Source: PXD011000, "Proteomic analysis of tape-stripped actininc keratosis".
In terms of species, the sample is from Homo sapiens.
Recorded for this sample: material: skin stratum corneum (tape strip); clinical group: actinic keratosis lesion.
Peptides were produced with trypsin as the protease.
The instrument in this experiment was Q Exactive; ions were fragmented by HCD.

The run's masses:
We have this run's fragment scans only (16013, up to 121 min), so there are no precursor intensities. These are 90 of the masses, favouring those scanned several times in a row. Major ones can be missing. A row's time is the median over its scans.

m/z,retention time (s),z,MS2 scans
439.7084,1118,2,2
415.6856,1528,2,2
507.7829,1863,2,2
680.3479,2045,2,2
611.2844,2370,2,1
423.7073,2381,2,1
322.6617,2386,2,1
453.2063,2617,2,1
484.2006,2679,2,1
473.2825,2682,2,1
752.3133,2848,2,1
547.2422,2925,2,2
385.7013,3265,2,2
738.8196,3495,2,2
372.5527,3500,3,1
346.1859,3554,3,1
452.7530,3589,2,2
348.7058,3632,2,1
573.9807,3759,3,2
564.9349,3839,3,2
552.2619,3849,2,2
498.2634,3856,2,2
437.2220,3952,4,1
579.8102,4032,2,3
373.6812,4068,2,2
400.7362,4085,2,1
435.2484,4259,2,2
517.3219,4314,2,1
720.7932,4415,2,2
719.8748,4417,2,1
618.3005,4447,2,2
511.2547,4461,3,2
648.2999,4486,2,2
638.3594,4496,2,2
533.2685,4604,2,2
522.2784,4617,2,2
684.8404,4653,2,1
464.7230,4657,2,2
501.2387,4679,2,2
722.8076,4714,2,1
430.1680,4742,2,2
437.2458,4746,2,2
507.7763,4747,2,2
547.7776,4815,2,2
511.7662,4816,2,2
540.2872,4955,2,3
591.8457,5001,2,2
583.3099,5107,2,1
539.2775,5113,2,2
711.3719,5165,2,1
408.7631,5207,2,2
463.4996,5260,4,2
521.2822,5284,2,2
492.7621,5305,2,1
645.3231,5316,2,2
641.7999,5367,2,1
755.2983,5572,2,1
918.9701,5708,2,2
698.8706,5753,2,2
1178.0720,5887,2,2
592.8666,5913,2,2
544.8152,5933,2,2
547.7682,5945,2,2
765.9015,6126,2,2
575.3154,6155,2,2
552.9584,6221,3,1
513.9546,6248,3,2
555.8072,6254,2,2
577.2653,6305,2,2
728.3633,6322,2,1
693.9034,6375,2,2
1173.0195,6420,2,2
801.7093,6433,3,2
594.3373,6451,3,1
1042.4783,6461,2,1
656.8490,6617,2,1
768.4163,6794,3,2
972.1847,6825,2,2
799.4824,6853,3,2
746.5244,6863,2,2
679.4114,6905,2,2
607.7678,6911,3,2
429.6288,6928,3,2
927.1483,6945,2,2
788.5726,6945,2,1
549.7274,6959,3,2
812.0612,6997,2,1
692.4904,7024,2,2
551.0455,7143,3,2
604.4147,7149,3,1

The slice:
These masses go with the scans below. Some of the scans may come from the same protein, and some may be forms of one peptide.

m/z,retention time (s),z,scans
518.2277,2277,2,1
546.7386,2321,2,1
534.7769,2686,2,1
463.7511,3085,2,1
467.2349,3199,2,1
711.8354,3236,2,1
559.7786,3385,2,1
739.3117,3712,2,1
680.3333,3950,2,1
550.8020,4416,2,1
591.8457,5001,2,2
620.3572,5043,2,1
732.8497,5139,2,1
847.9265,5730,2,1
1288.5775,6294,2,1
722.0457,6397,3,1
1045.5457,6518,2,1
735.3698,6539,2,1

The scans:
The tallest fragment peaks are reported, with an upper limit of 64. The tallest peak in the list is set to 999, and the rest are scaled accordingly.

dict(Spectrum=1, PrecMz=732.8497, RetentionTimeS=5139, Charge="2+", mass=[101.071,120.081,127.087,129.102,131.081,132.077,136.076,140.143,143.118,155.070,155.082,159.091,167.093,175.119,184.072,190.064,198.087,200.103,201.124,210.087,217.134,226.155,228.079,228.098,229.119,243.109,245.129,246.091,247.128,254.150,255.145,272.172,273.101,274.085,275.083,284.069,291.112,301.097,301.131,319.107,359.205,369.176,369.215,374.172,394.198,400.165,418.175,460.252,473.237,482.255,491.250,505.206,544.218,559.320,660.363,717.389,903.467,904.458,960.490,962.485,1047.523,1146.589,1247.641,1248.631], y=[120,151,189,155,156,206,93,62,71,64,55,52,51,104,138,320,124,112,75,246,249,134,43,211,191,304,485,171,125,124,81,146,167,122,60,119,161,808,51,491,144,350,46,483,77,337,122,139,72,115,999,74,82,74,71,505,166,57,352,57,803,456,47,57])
Suggested sequence: [+57.0215]-C[+57.0215]TVSGWGTVTSPR, probability 90%
Fragment annotation:
- immonium W, 159.09
- y1, 175.12
- a1, 190.06
- internal TV, 201.12
- y2-NH3, 255.15
- y2, 272.17
- a2, 291.11
- b2-H2O, 301.10
- internal GWG, 301.13
- b2, 319.11
- y3, 359.21
- b3-H2O, 400.17
- b3, 418.18
- y4, 460.25
- b4, 505.21
- b5-H2O, 544.22
- y5, 559.32
- y6, 660.36
- y7, 717.39
- y8, 903.47
- y9, 960.49
- y10, 1047.52
- y11, 1146.59
- y12, 1247.64

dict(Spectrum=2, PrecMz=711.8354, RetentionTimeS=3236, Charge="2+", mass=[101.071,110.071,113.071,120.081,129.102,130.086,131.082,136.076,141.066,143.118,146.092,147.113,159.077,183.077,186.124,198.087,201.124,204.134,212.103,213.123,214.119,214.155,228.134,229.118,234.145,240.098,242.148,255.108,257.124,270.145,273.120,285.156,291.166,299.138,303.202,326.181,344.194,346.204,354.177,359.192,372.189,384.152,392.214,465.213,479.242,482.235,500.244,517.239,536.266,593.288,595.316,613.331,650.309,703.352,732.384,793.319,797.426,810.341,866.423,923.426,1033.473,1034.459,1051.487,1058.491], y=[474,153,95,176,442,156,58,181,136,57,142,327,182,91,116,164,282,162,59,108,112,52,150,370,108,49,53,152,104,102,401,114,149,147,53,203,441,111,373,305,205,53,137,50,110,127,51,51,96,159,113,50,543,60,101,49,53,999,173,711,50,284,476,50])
Suggested sequence: GTGGVQLC[+57.0215]GGGSTGSK, probability 99%
Fragment annotation:
- immonium Q, 101.07
- y1-H2O, 129.10
- y1-NH3, 130.09
- a2, 131.08
- b2-H2O, 141.07
- y1, 147.11
- b2, 159.08
- b3-H2O, 198.09
- internal GGV, 214.12
- internal QL-CO, 214.16
- internal VQ, 228.13
- y2, 234.15
- internal QL, 242.15
- b4-H2O, 255.11
- b4, 273.12
- internal GVQ, 285.16
- y3, 291.17
- a5, 344.19
- b5-H2O, 354.18
- b5, 372.19
- y4, 392.21
- y5, 479.24
- b6-H2O, 482.24
- b6, 500.24
- y11-H2O^2+, 517.24
- y6, 536.27
- y7, 593.29
- b7-H2O, 595.32
- b7, 613.33
- y8, 650.31
- y9-NH3, 793.32
- y9, 810.34
- y10, 923.43
- y11-H2O, 1033.47
- y11-NH3, 1034.46
- y11, 1051.49

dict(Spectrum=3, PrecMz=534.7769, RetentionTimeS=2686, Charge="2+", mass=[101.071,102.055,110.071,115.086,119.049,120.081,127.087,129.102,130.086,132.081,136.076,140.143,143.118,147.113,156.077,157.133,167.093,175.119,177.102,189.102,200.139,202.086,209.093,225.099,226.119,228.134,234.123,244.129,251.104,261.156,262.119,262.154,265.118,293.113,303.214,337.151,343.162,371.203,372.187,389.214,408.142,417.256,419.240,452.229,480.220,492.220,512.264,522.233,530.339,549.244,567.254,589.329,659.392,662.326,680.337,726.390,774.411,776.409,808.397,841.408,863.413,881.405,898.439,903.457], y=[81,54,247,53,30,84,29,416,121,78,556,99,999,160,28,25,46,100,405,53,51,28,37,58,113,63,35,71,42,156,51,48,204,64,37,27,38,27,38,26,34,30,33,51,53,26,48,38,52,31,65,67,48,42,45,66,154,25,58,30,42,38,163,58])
Suggested sequence: [+57.0215]-LGDHSLQNK, probability 85%
Fragment annotation:
- immonium Q, 101.07
- immonium H, 110.07
- y1-H2O, 129.10
- y1-NH3, 130.09
- a1, 143.12
- y1, 147.11
- a2, 200.14
- internal HS, 225.10
- b2, 228.13
- y2-NH3, 244.13
- y2, 261.16
- b3, 343.16
- y3-H2O, 371.20
- y3-NH3, 372.19
- y3, 389.21
- a4, 452.23
- b4, 480.22
- b5-H2O, 549.24
- b5, 567.25
- y5, 589.33
- b6-H2O, 662.33
- b6, 680.34
- y6, 726.39
- b7, 808.40
- y8-NH3, 881.41
- y8, 898.44

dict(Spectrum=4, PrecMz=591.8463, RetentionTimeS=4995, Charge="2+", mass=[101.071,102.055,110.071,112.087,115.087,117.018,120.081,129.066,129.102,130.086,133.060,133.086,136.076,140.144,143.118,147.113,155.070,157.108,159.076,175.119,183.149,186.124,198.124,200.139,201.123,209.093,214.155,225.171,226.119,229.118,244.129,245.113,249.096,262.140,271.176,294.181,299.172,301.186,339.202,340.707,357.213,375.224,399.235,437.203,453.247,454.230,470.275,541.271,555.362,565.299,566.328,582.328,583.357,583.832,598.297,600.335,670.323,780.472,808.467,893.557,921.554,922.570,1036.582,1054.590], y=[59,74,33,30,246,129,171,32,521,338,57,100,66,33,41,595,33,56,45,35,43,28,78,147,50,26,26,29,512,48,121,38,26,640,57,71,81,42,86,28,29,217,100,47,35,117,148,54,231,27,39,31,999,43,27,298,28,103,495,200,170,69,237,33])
Suggested sequence: RIEAIPQIDK, probability 99%
Fragment annotation:
- immonium Q, 101.07
- immonium E, 102.06
- immonium R-NH3, 112.09
- y1-H2O, 129.10
- y1-NH3, 130.09
- y1, 147.11
- internal PQ-CO, 198.12
- internal ID-CO, 201.12
- internal PQ, 226.12
- internal ID, 229.12
- y2-H2O, 244.13
- y2-NH3, 245.11
- y2, 262.14
- internal IPQ, 339.20
- b6^2+, 340.71
- y6^2+, 357.21
- y3, 375.22
- b3, 399.24
- b4-NH3, 453.25
- internal PQID, 454.23
- b4, 470.28
- a5, 555.36
- b5-NH3, 566.33
- y5-H2O, 582.33
- b5, 583.36
- y5, 600.34
- a7, 780.47
- b7, 808.47
- a8, 893.56
- b8, 921.55
- b9, 1036.58

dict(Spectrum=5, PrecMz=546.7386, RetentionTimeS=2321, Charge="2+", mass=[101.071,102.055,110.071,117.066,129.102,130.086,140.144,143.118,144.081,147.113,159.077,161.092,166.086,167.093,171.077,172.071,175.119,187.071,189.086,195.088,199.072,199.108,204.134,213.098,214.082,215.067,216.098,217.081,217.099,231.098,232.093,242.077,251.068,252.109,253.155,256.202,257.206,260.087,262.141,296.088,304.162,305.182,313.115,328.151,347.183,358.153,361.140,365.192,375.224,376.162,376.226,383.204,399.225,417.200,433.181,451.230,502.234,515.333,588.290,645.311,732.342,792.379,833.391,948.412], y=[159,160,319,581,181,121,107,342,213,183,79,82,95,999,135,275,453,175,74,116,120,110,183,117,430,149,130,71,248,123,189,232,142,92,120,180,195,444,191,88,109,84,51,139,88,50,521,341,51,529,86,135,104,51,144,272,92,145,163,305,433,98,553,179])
Suggested sequence: [+57.0215]-SDTSGHFER, probability 85%
Fragment annotation:
- immonium E, 102.06
- immonium H, 110.07
- a1, 117.07
- y1, 175.12
- a2, 232.09
- b2-H2O, 242.08
- b2, 260.09
- y2, 304.16
- b3, 361.14
- y7^2+, 417.20
- y3, 451.23
- y4, 588.29
- y5, 645.31
- y6, 732.34
- y7, 833.39
- y8, 948.41

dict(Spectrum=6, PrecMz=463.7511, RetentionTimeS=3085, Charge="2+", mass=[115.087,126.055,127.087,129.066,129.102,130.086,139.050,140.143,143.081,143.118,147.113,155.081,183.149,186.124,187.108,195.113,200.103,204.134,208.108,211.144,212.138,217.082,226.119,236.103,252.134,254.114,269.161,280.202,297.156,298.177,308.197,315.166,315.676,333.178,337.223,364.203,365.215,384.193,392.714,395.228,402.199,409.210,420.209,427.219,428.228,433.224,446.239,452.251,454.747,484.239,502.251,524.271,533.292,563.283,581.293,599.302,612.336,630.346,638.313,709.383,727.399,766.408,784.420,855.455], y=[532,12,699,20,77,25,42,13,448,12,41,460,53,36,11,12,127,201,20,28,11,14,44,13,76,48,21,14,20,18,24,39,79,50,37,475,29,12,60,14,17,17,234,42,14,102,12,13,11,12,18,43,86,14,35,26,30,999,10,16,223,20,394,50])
Suggested sequence: AAGPPISEGK, probability 99%
Fragment annotation:
- a2, 115.09
- internal GP-CO, 127.09
- internal AG, 129.07
- y1-H2O, 129.10
- y1-NH3, 130.09
- b2, 143.08
- y1, 147.11
- internal GP, 155.08
- internal PI-CO, 183.15
- y2-H2O, 186.12
- y2-NH3, 187.11
- internal PP, 195.11
- b3, 200.10
- y2, 204.13
- internal PI, 211.14
- internal SE, 217.08
- internal AGP, 226.12
- internal GPP, 252.13
- a4, 269.16
- b4, 297.16
- internal PIS, 298.18
- internal PPI, 308.20
- y3-H2O, 315.17
- y6^2+, 315.68
- y3, 333.18
- y7^2+, 364.20
- internal GPPI, 365.22
- y8^2+, 392.71
- internal PPIS, 395.23
- y4-H2O, 402.20
- y4, 420.21
- internal PISE, 427.22
- y9^2+, 428.23
- p-H2O^2+, 454.75
- internal PISEG, 484.24
- internal PPISE, 524.27
- y5, 533.29
- internal PPISEG, 581.29
- y6-H2O, 612.34
- y6, 630.35
- y7-H2O, 709.38
- y7, 727.40
- y8-H2O, 766.41
- y8, 784.42
- y9, 855.46

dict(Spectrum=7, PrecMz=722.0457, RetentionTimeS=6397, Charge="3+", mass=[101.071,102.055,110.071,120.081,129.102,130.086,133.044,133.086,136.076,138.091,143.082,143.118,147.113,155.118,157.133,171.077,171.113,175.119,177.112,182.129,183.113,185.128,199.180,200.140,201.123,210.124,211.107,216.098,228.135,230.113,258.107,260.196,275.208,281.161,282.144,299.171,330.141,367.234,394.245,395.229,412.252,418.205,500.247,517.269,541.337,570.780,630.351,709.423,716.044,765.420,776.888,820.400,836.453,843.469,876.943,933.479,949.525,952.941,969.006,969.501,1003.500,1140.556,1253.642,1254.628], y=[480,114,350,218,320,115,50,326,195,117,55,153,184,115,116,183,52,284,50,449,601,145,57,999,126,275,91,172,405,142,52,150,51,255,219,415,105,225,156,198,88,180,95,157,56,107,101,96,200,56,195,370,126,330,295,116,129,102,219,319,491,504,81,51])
Suggested sequence: QVALLSGNQLHC[+57.0215]GGVLVNER, probability 99%
Fragment annotation:
- a1, 101.07
- immonium E, 102.06
- immonium H, 110.07
- immonium C(cam), 133.04
- internal VA-CO, 143.12
- internal AL-CO, 157.13
- internal VA, 171.11
- y1, 175.12
- internal LS-H2O, 183.11
- internal AL, 185.13
- a2, 200.14
- internal LS, 201.12
- b2-H2O, 210.12
- b2-NH3, 211.11
- b2, 228.14
- b3-H2O, 281.16
- b3-NH3, 282.14
- b3, 299.17
- b4-H2O, 394.25
- b4-NH3, 395.23
- b4, 412.25
- y3, 418.21
- y4-NH3, 500.25
- y4, 517.27
- y10^2+, 570.78
- y5, 630.35
- p-H2O^3+, 716.04
- b8-H2O, 765.42
- y14^2+, 776.89
- y15^2+, 820.40
- y8, 843.47
- y16^2+, 876.94
- y17^2+, 933.48
- y18^2+, 969.01
- y18^2+ iso1, 969.50
- y9, 1003.50
- y10, 1140.56
- y11, 1253.64

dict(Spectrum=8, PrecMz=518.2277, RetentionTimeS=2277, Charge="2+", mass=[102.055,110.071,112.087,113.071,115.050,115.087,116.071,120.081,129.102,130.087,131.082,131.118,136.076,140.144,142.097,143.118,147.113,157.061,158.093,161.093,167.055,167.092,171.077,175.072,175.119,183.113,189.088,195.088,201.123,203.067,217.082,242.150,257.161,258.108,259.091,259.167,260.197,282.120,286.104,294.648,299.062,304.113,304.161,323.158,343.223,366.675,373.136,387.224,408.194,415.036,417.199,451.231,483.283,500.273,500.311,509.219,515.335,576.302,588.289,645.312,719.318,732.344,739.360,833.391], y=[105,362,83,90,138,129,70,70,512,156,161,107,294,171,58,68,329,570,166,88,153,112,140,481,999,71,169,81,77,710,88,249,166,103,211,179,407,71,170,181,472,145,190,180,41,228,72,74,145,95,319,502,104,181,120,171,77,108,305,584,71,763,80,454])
Compared with scan 5, this peptide measures about 57.02 Da lighter. Shared peaks include scan 5's y1, y2, y3, y4, y5, y6, y7 and y7^2+. Moved by the same mass: that scan's b2 to 203.07, b3 to 304.11.
Suggested sequence: SDTSGHFER, probability 99%
Fragment annotation:
- immonium E, 102.06
- immonium H, 110.07
- immonium R-NH3, 112.09
- immonium F, 120.08
- y1-NH3, 158.09
- internal TS-CO, 161.09
- internal GH-CO, 167.09
- internal TS-H2O, 171.08
- a2, 175.07
- y1, 175.12
- internal TS, 189.09
- internal GH, 195.09
- b2, 203.07
- internal DT, 217.08
- internal SGH, 282.12
- b3-H2O, 286.10
- y4^2+, 294.65
- b3, 304.11
- y2, 304.16
- y5^2+, 323.16
- y6^2+, 366.68
- b4-H2O, 373.14
- y7-H2O^2+, 408.19
- y7^2+, 417.20
- y3, 451.23
- p-H2O^2+, 509.22
- y4, 588.29
- y5, 645.31
- y6, 732.34
- y7, 833.39

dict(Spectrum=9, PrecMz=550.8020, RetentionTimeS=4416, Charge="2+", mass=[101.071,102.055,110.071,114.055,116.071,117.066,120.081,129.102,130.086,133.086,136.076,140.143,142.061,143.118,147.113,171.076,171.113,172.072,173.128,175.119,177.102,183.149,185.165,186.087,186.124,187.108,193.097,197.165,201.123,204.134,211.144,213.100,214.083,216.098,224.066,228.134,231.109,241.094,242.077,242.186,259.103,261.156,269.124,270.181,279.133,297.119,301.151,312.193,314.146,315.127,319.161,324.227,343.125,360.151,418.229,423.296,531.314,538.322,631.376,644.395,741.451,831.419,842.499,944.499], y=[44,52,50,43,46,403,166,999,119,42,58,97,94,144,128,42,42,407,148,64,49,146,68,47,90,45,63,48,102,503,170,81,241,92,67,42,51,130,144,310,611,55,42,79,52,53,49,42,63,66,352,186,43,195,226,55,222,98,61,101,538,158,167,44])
Suggested sequence: [+57.0215]-SNTPILVDGK, probability 65%
Fragment annotation:
- a1, 117.07
- y1-H2O, 129.10
- y1-NH3, 130.09
- y1, 147.11
- internal PI-CO, 183.15
- y2-H2O, 186.12
- y2-NH3, 187.11
- y2, 204.13
- internal PI, 211.14
- internal NT, 216.10
- a2, 231.11
- b2-H2O, 241.09
- b2-NH3, 242.08
- b2, 259.10
- y3-H2O, 301.15
- internal TPI, 312.19
- y3, 319.16
- internal PIL, 324.23
- b3-NH3, 343.13
- b3, 360.15
- y4, 418.23
- internal PILV, 423.30
- y5, 531.31
- internal PILVD, 538.32
- y6, 644.40
- y7, 741.45
- y8, 842.50

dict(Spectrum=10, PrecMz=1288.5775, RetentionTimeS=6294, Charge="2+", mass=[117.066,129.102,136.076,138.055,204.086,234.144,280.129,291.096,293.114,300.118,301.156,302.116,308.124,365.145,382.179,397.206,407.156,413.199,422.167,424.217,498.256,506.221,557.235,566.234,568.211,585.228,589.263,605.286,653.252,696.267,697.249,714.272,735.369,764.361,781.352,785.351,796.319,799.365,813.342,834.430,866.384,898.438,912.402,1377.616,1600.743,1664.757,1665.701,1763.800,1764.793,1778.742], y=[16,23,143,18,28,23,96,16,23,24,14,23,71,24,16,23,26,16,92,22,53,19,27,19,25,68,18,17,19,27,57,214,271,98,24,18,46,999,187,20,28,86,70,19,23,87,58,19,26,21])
Suggested sequence: [+57.0215]-SYGGYEVVGGSSDSYLVPGM[+15.9949]TYSK, probability 65%
Fragment annotation:
- a1, 117.07
- y1-H2O, 129.10
- immonium Y, 136.08
- y2, 234.14
- a2, 280.13
- internal YE, 293.11
- internal PGM[+15.9949], 302.12
- b2, 308.12
- b3, 365.15
- y3, 397.21
- internal GGYE, 407.16
- b4, 422.17
- y4, 498.26
- a5, 557.24
- b5, 585.23
- b6-H2O, 696.27
- b6, 714.27
- y7-CH4SO, 735.37
- y7-H2O, 781.35
- a7, 785.35
- y7, 799.37
- b7, 813.34
- y8-CH4SO, 834.43
- y8, 898.44
- b8, 912.40
- y16-CH4SO, 1600.74
- y16, 1664.76
- y17, 1763.80
- y17 iso1, 1764.79

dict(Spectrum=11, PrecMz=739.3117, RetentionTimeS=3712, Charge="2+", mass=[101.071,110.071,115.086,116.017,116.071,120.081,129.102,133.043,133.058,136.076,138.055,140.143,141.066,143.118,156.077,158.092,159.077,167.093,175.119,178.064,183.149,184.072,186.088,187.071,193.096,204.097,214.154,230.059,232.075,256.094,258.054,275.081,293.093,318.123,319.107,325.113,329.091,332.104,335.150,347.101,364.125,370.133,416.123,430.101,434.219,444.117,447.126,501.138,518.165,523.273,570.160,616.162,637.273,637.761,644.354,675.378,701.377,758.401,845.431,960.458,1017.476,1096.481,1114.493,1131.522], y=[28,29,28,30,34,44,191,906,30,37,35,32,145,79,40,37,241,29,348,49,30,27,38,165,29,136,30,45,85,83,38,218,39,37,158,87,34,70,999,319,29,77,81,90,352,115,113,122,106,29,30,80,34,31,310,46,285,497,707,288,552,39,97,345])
Suggested sequence: N[+0.9840]AC[+57.0215]NGDSGGPLVC[+57.0215]R, probability 95%
Fragment annotation:
- immonium C(cam), 133.04
- y1-NH3, 158.09
- a2, 159.08
- y1, 175.12
- b2, 187.07
- internal AC[+57.0215], 232.08
- internal C[+57.0215]N, 275.08
- y2-NH3, 318.12
- a3, 319.11
- b3-H2O, 329.09
- internal C[+57.0215]NG, 332.10
- y2, 335.15
- b3, 347.10
- y3, 434.22
- b4-NH3, 444.12
- internal C[+57.0215]NGD, 447.13
- b5-NH3, 501.14
- b5, 518.17
- b6-NH3, 616.16
- y12-H2O^2+, 637.27
- y12-NH3^2+, 637.76
- y5, 644.35
- y6, 701.38
- y7, 758.40
- y8, 845.43
- y9, 960.46
- y10, 1017.48
- y11-NH3, 1114.49
- y11, 1131.52

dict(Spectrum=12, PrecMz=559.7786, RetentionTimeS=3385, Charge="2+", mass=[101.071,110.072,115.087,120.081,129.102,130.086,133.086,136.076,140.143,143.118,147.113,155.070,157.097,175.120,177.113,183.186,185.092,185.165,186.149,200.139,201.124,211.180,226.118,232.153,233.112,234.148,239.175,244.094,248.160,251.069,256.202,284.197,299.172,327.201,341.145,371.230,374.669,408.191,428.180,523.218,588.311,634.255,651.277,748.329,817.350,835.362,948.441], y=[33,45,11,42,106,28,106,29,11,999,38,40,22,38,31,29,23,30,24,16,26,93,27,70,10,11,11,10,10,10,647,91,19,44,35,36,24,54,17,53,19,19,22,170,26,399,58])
Suggested sequence: [+57.0215]-LISPQDC[+57.0215]TK, probability 85%
Fragment annotation:
- immonium Q, 101.07
- y1-H2O, 129.10
- y1-NH3, 130.09
- a1, 143.12
- y1, 147.11
- internal SP-CO, 157.10
- internal SP, 185.09
- internal IS, 201.12
- internal PQ, 226.12
- internal QD, 244.09
- y2, 248.16
- a2, 256.20
- b2, 284.20
- internal PQD, 341.15
- b3, 371.23
- y6^2+, 374.67
- y3, 408.19
- internal SPQD, 428.18
- y4, 523.22
- y5-NH3, 634.26
- y5, 651.28
- y6, 748.33
- y7-H2O, 817.35
- y7, 835.36
- y8, 948.44

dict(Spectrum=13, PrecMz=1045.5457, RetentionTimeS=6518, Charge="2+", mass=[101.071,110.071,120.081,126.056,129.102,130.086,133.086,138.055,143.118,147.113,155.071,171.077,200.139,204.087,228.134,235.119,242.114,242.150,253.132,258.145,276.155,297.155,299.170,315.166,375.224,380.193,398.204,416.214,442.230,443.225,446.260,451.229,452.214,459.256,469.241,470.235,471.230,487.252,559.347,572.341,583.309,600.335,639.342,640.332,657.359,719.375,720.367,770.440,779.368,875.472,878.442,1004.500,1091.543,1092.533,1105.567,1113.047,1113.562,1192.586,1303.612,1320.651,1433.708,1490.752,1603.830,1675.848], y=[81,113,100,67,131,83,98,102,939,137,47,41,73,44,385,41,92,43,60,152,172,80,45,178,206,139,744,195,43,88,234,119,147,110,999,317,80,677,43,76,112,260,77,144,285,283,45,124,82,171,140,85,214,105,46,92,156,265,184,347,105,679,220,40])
Suggested sequence: [+57.0215]-LGSTAIGIQTSEGVC[+57.0215]LAVEK, probability 70%
Fragment annotation:
- immonium Q, 101.07
- y1-H2O, 129.10
- y1-NH3, 130.09
- a1, 143.12
- y1, 147.11
- a2, 200.14
- b2, 228.13
- internal IQ, 242.15
- y2-H2O, 258.15
- y2, 276.16
- b3-H2O, 297.16
- internal GIQ, 299.17
- b3, 315.17
- y3, 375.22
- b4-H2O, 398.20
- b4, 416.21
- y4, 446.26
- a5, 459.26
- b5-H2O, 469.24
- b5, 487.25
- y5, 559.35
- a6, 572.34
- b6, 600.34
- b7-H2O, 639.34
- b7, 657.36
- y6, 719.38
- b8, 770.44
- y8, 875.47
- y9, 1004.50
- y10, 1091.54
- y11, 1192.59
- y12-NH3, 1303.61
- y12, 1320.65
- y14, 1490.75
- y15, 1603.83

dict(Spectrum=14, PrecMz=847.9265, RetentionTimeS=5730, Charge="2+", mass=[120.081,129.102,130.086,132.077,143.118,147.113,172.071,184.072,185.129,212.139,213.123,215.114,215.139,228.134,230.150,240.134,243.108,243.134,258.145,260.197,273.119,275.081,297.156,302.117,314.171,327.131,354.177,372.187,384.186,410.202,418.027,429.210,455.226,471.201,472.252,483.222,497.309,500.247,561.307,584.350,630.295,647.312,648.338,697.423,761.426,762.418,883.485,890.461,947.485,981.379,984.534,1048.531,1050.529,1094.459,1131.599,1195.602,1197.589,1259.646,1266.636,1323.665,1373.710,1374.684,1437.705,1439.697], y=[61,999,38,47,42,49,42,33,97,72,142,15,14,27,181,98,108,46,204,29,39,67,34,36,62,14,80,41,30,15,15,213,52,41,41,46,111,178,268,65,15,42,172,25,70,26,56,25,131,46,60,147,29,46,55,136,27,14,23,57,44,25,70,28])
Suggested sequence: [+57.0215]-VTNGAFTGEISPGM[+15.9949]IK, probability 65%
Fragment annotation:
- immonium F, 120.08
- a1, 129.10
- y1-NH3, 130.09
- y1, 147.11
- internal NG, 172.07
- internal EI-CO, 215.14
- a2, 230.15
- b2-H2O, 240.13
- internal NGA, 243.11
- internal EI, 243.13
- b2, 258.15
- y2, 260.20
- internal TNG, 273.12
- internal PGM[+15.9949], 302.12
- b3-H2O, 354.18
- b3, 372.19
- b4, 429.21
- a5, 472.25
- b5-NH3, 483.22
- y5-CH4SO, 497.31
- b5, 500.25
- y5, 561.31
- b6, 647.31
- y6, 648.34
- y7-CH4SO, 697.42
- y7, 761.43
- y9-CH4SO, 883.49
- y8, 890.46
- y9, 947.49
- y10-CH4SO, 984.53
- y10, 1048.53
- y11-CH4SO, 1131.60
- y11, 1195.60
- y12, 1266.64
- y13, 1323.67
- y14-CH4SO, 1373.71
- y14, 1437.71

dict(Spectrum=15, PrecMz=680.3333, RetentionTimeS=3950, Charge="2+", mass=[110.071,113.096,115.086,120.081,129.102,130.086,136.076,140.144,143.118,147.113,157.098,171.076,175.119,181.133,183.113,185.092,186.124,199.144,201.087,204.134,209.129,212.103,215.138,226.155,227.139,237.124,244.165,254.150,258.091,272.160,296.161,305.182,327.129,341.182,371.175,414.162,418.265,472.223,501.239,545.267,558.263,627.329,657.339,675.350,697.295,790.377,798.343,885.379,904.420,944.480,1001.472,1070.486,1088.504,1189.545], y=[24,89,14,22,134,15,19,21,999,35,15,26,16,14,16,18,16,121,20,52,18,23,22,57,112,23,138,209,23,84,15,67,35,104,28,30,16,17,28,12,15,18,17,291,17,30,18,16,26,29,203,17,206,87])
Suggested sequence: [+57.0215]-ITSPNDPC[+57.0215]LTGK, probability 85%
Fragment annotation:
- y1-H2O, 129.10
- y1-NH3, 130.09
- a1, 143.12
- y1, 147.11
- internal SP-CO, 157.10
- internal SP, 185.09
- y2-H2O, 186.12
- y2, 204.13
- internal PN, 212.10
- internal LT, 215.14
- a2, 244.17
- b2-H2O, 254.15
- internal PC[+57.0215], 258.09
- b2, 272.16
- y3, 305.18
- internal PND, 327.13
- b3-H2O, 341.18
- internal PC[+57.0215]L, 371.18
- internal SPND, 414.16
- y4, 418.27
- internal PC[+57.0215]LT, 472.22
- y9^2+, 501.24
- y6-H2O, 657.34
- y6, 675.35
- internal PNDPC[+57.0215]L, 697.30
- y7, 790.38
- y8, 904.42
- y9, 1001.47
- y10-H2O, 1070.49
- y10, 1088.50
- y11, 1189.55

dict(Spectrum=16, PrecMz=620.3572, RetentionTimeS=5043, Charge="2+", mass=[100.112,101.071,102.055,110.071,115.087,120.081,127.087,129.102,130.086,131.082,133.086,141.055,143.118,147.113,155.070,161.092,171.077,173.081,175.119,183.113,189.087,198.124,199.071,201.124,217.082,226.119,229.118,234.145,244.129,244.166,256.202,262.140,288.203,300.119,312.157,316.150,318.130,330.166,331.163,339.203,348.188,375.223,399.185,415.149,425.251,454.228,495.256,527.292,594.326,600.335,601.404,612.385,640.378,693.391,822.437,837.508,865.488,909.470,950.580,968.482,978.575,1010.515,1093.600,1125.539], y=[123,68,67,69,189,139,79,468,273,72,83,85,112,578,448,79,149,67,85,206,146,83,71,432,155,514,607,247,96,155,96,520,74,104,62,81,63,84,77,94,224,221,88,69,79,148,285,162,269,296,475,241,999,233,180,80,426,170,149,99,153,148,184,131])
Suggested sequence: [+57.0215]-RIEAIPQIDK, probability 40%; else RIE[+57.0215]AIPQIDK, probability 20%
These differ only in where the modification sits.
Fragment annotation under the best match:
- immonium Q, 101.07
- immonium E, 102.06
- y1-H2O, 129.10
- y1-NH3, 130.09
- y1, 147.11
- y2-H2O, 244.13
- y2, 262.14
- internal IPQ, 339.20
- y3, 375.22
- internal PQID, 454.23
- b4, 527.29
- y5, 600.34
- a5, 612.39
- b5, 640.38
- b7, 865.49
- a8, 950.58
- b8, 978.58
- b9, 1093.60

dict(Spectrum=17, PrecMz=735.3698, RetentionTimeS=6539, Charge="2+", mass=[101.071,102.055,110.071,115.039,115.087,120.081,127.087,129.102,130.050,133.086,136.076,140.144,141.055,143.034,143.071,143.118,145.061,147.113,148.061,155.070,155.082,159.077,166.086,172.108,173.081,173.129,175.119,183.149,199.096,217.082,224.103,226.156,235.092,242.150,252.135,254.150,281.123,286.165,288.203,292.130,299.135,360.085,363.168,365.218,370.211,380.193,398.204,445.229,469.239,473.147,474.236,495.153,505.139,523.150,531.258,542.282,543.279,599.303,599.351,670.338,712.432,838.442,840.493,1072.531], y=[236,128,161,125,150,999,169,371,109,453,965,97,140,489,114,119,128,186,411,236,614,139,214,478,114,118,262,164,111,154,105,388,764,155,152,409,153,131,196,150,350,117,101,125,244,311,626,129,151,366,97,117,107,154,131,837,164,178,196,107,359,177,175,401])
Suggested sequence: GSPGVPSFAAGPPISE, probability 99%
Fragment annotation:
- immonium E, 102.06
- immonium F, 120.08
- y1-H2O, 130.05
- b2, 145.06
- y1, 148.06
- y2-H2O, 217.08
- b3-H2O, 224.10
- y2, 235.09
- internal GPP, 252.14
- internal PGV, 254.15
- b4-H2O, 281.12
- b4, 299.14
- internal GPPI, 365.22
- a5, 370.21
- b5-H2O, 380.19
- b5, 398.20
- y4, 445.23
- internal PSFAA, 474.24
- internal PSFAAG, 531.26
- y5, 542.28
- y6, 599.30
- y7, 670.34
- y11, 1072.53

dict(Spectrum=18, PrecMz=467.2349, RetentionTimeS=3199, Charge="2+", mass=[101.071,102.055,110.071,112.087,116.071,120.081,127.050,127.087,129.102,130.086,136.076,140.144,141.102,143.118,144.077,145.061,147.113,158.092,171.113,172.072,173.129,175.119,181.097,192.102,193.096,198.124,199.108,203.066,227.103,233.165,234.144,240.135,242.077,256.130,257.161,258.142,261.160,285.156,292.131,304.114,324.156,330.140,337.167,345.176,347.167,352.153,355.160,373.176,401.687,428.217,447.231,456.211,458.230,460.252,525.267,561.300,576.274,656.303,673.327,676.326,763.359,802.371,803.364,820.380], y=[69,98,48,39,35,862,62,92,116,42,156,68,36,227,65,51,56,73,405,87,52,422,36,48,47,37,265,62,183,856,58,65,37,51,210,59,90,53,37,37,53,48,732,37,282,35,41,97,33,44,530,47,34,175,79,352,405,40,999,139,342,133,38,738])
Suggested sequence: LGSDTLGDR, probability 99%
Fragment annotation:
- immonium R-NH3, 112.09
- a2, 143.12
- y1-NH3, 158.09
- b2, 171.11
- y1, 175.12
- b3-H2O, 240.14
- b3, 258.14
- internal SDT, 304.11
- y3-NH3, 330.14
- a4, 345.18
- y3, 347.17
- b4-H2O, 355.16
- b4, 373.18
- y8-H2O^2+, 401.69
- b5-H2O, 456.21
- p-H2O^2+, 458.23
- y4, 460.25
- y5, 561.30
- y6, 676.33
- y7, 763.36
- y8-H2O, 802.37
- y8, 820.38

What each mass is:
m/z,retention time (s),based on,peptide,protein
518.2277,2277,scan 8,SDTSGHFER,ANXA7
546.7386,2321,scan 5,[+57.0215]-SDTSGHFER,ANXA7
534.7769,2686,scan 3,[+57.0215]-LGDHSLQNK,KLK8
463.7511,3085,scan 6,AAGPPISEGK,CDSN
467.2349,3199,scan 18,LGSDTLGDR,KLK7
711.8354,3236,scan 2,GTGGVQLC[+57.0215]GGGSTGSK,CDSN
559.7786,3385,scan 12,[+57.0215]-LISPQDC[+57.0215]TK,KLK7
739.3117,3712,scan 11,N[+0.9840]AC[+57.0215]NGDSGGPLVC[+57.0215]R,KLK7
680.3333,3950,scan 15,[+57.0215]-ITSPNDPC[+57.0215]LTGK,CDSN
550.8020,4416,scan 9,[+57.0215]-SNTPILVDGK (uncertain),"GPI, if the peptide is right"
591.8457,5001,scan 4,RIEAIPQIDK,Glutathione S-transferase class-mu 26 kDa isozyme (P08515)
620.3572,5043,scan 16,[+57.0215]-RIEAIPQIDK (only a guess),"Glutathione S-transferase class-mu 26 kDa isozyme (P08515), if the peptide is right"
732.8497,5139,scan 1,[+57.0215]-C[+57.0215]TVSGWGTVTSPR,KLK8
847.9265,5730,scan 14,[+57.0215]-VTNGAFTGEISPGM[+15.9949]IK (uncertain),"TPI1, if the peptide is right"
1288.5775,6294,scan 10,[+57.0215]-SYGGYEVVGGSSDSYLVPGM[+15.9949]TYSK (uncertain),"CDSN, if the peptide is right"
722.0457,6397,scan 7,QVALLSGNQLHC[+57.0215]GGVLVNER,KLK7
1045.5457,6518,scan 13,[+57.0215]-LGSTAIGIQTSEGVC[+57.0215]LAVEK (uncertain),"PSMA5, if the peptide is right"
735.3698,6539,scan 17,GSPGVPSFAAGPPISE,CDSN

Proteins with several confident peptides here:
- Scans 1 and 3: 2 peptides of Kallikrein-8 (KLK8, O60259). These scans cover residues 83-91 and 152-164 of its 260 residues.
- Scans 2, 6, 15 and 17: 4 peptides of Corneodesmosin (CDSN, Q15517). These scans cover residues 48-59, 332-349 and 373-388 of its 529 residues. Scan 10 may belong here too.
- Scans 7, 11, 12 and 18: 4 peptides of Kallikrein-7 (KLK7, P49862). These scans cover residues 44-63, 80-88, 170-178 and 199-212 of its 253 residues.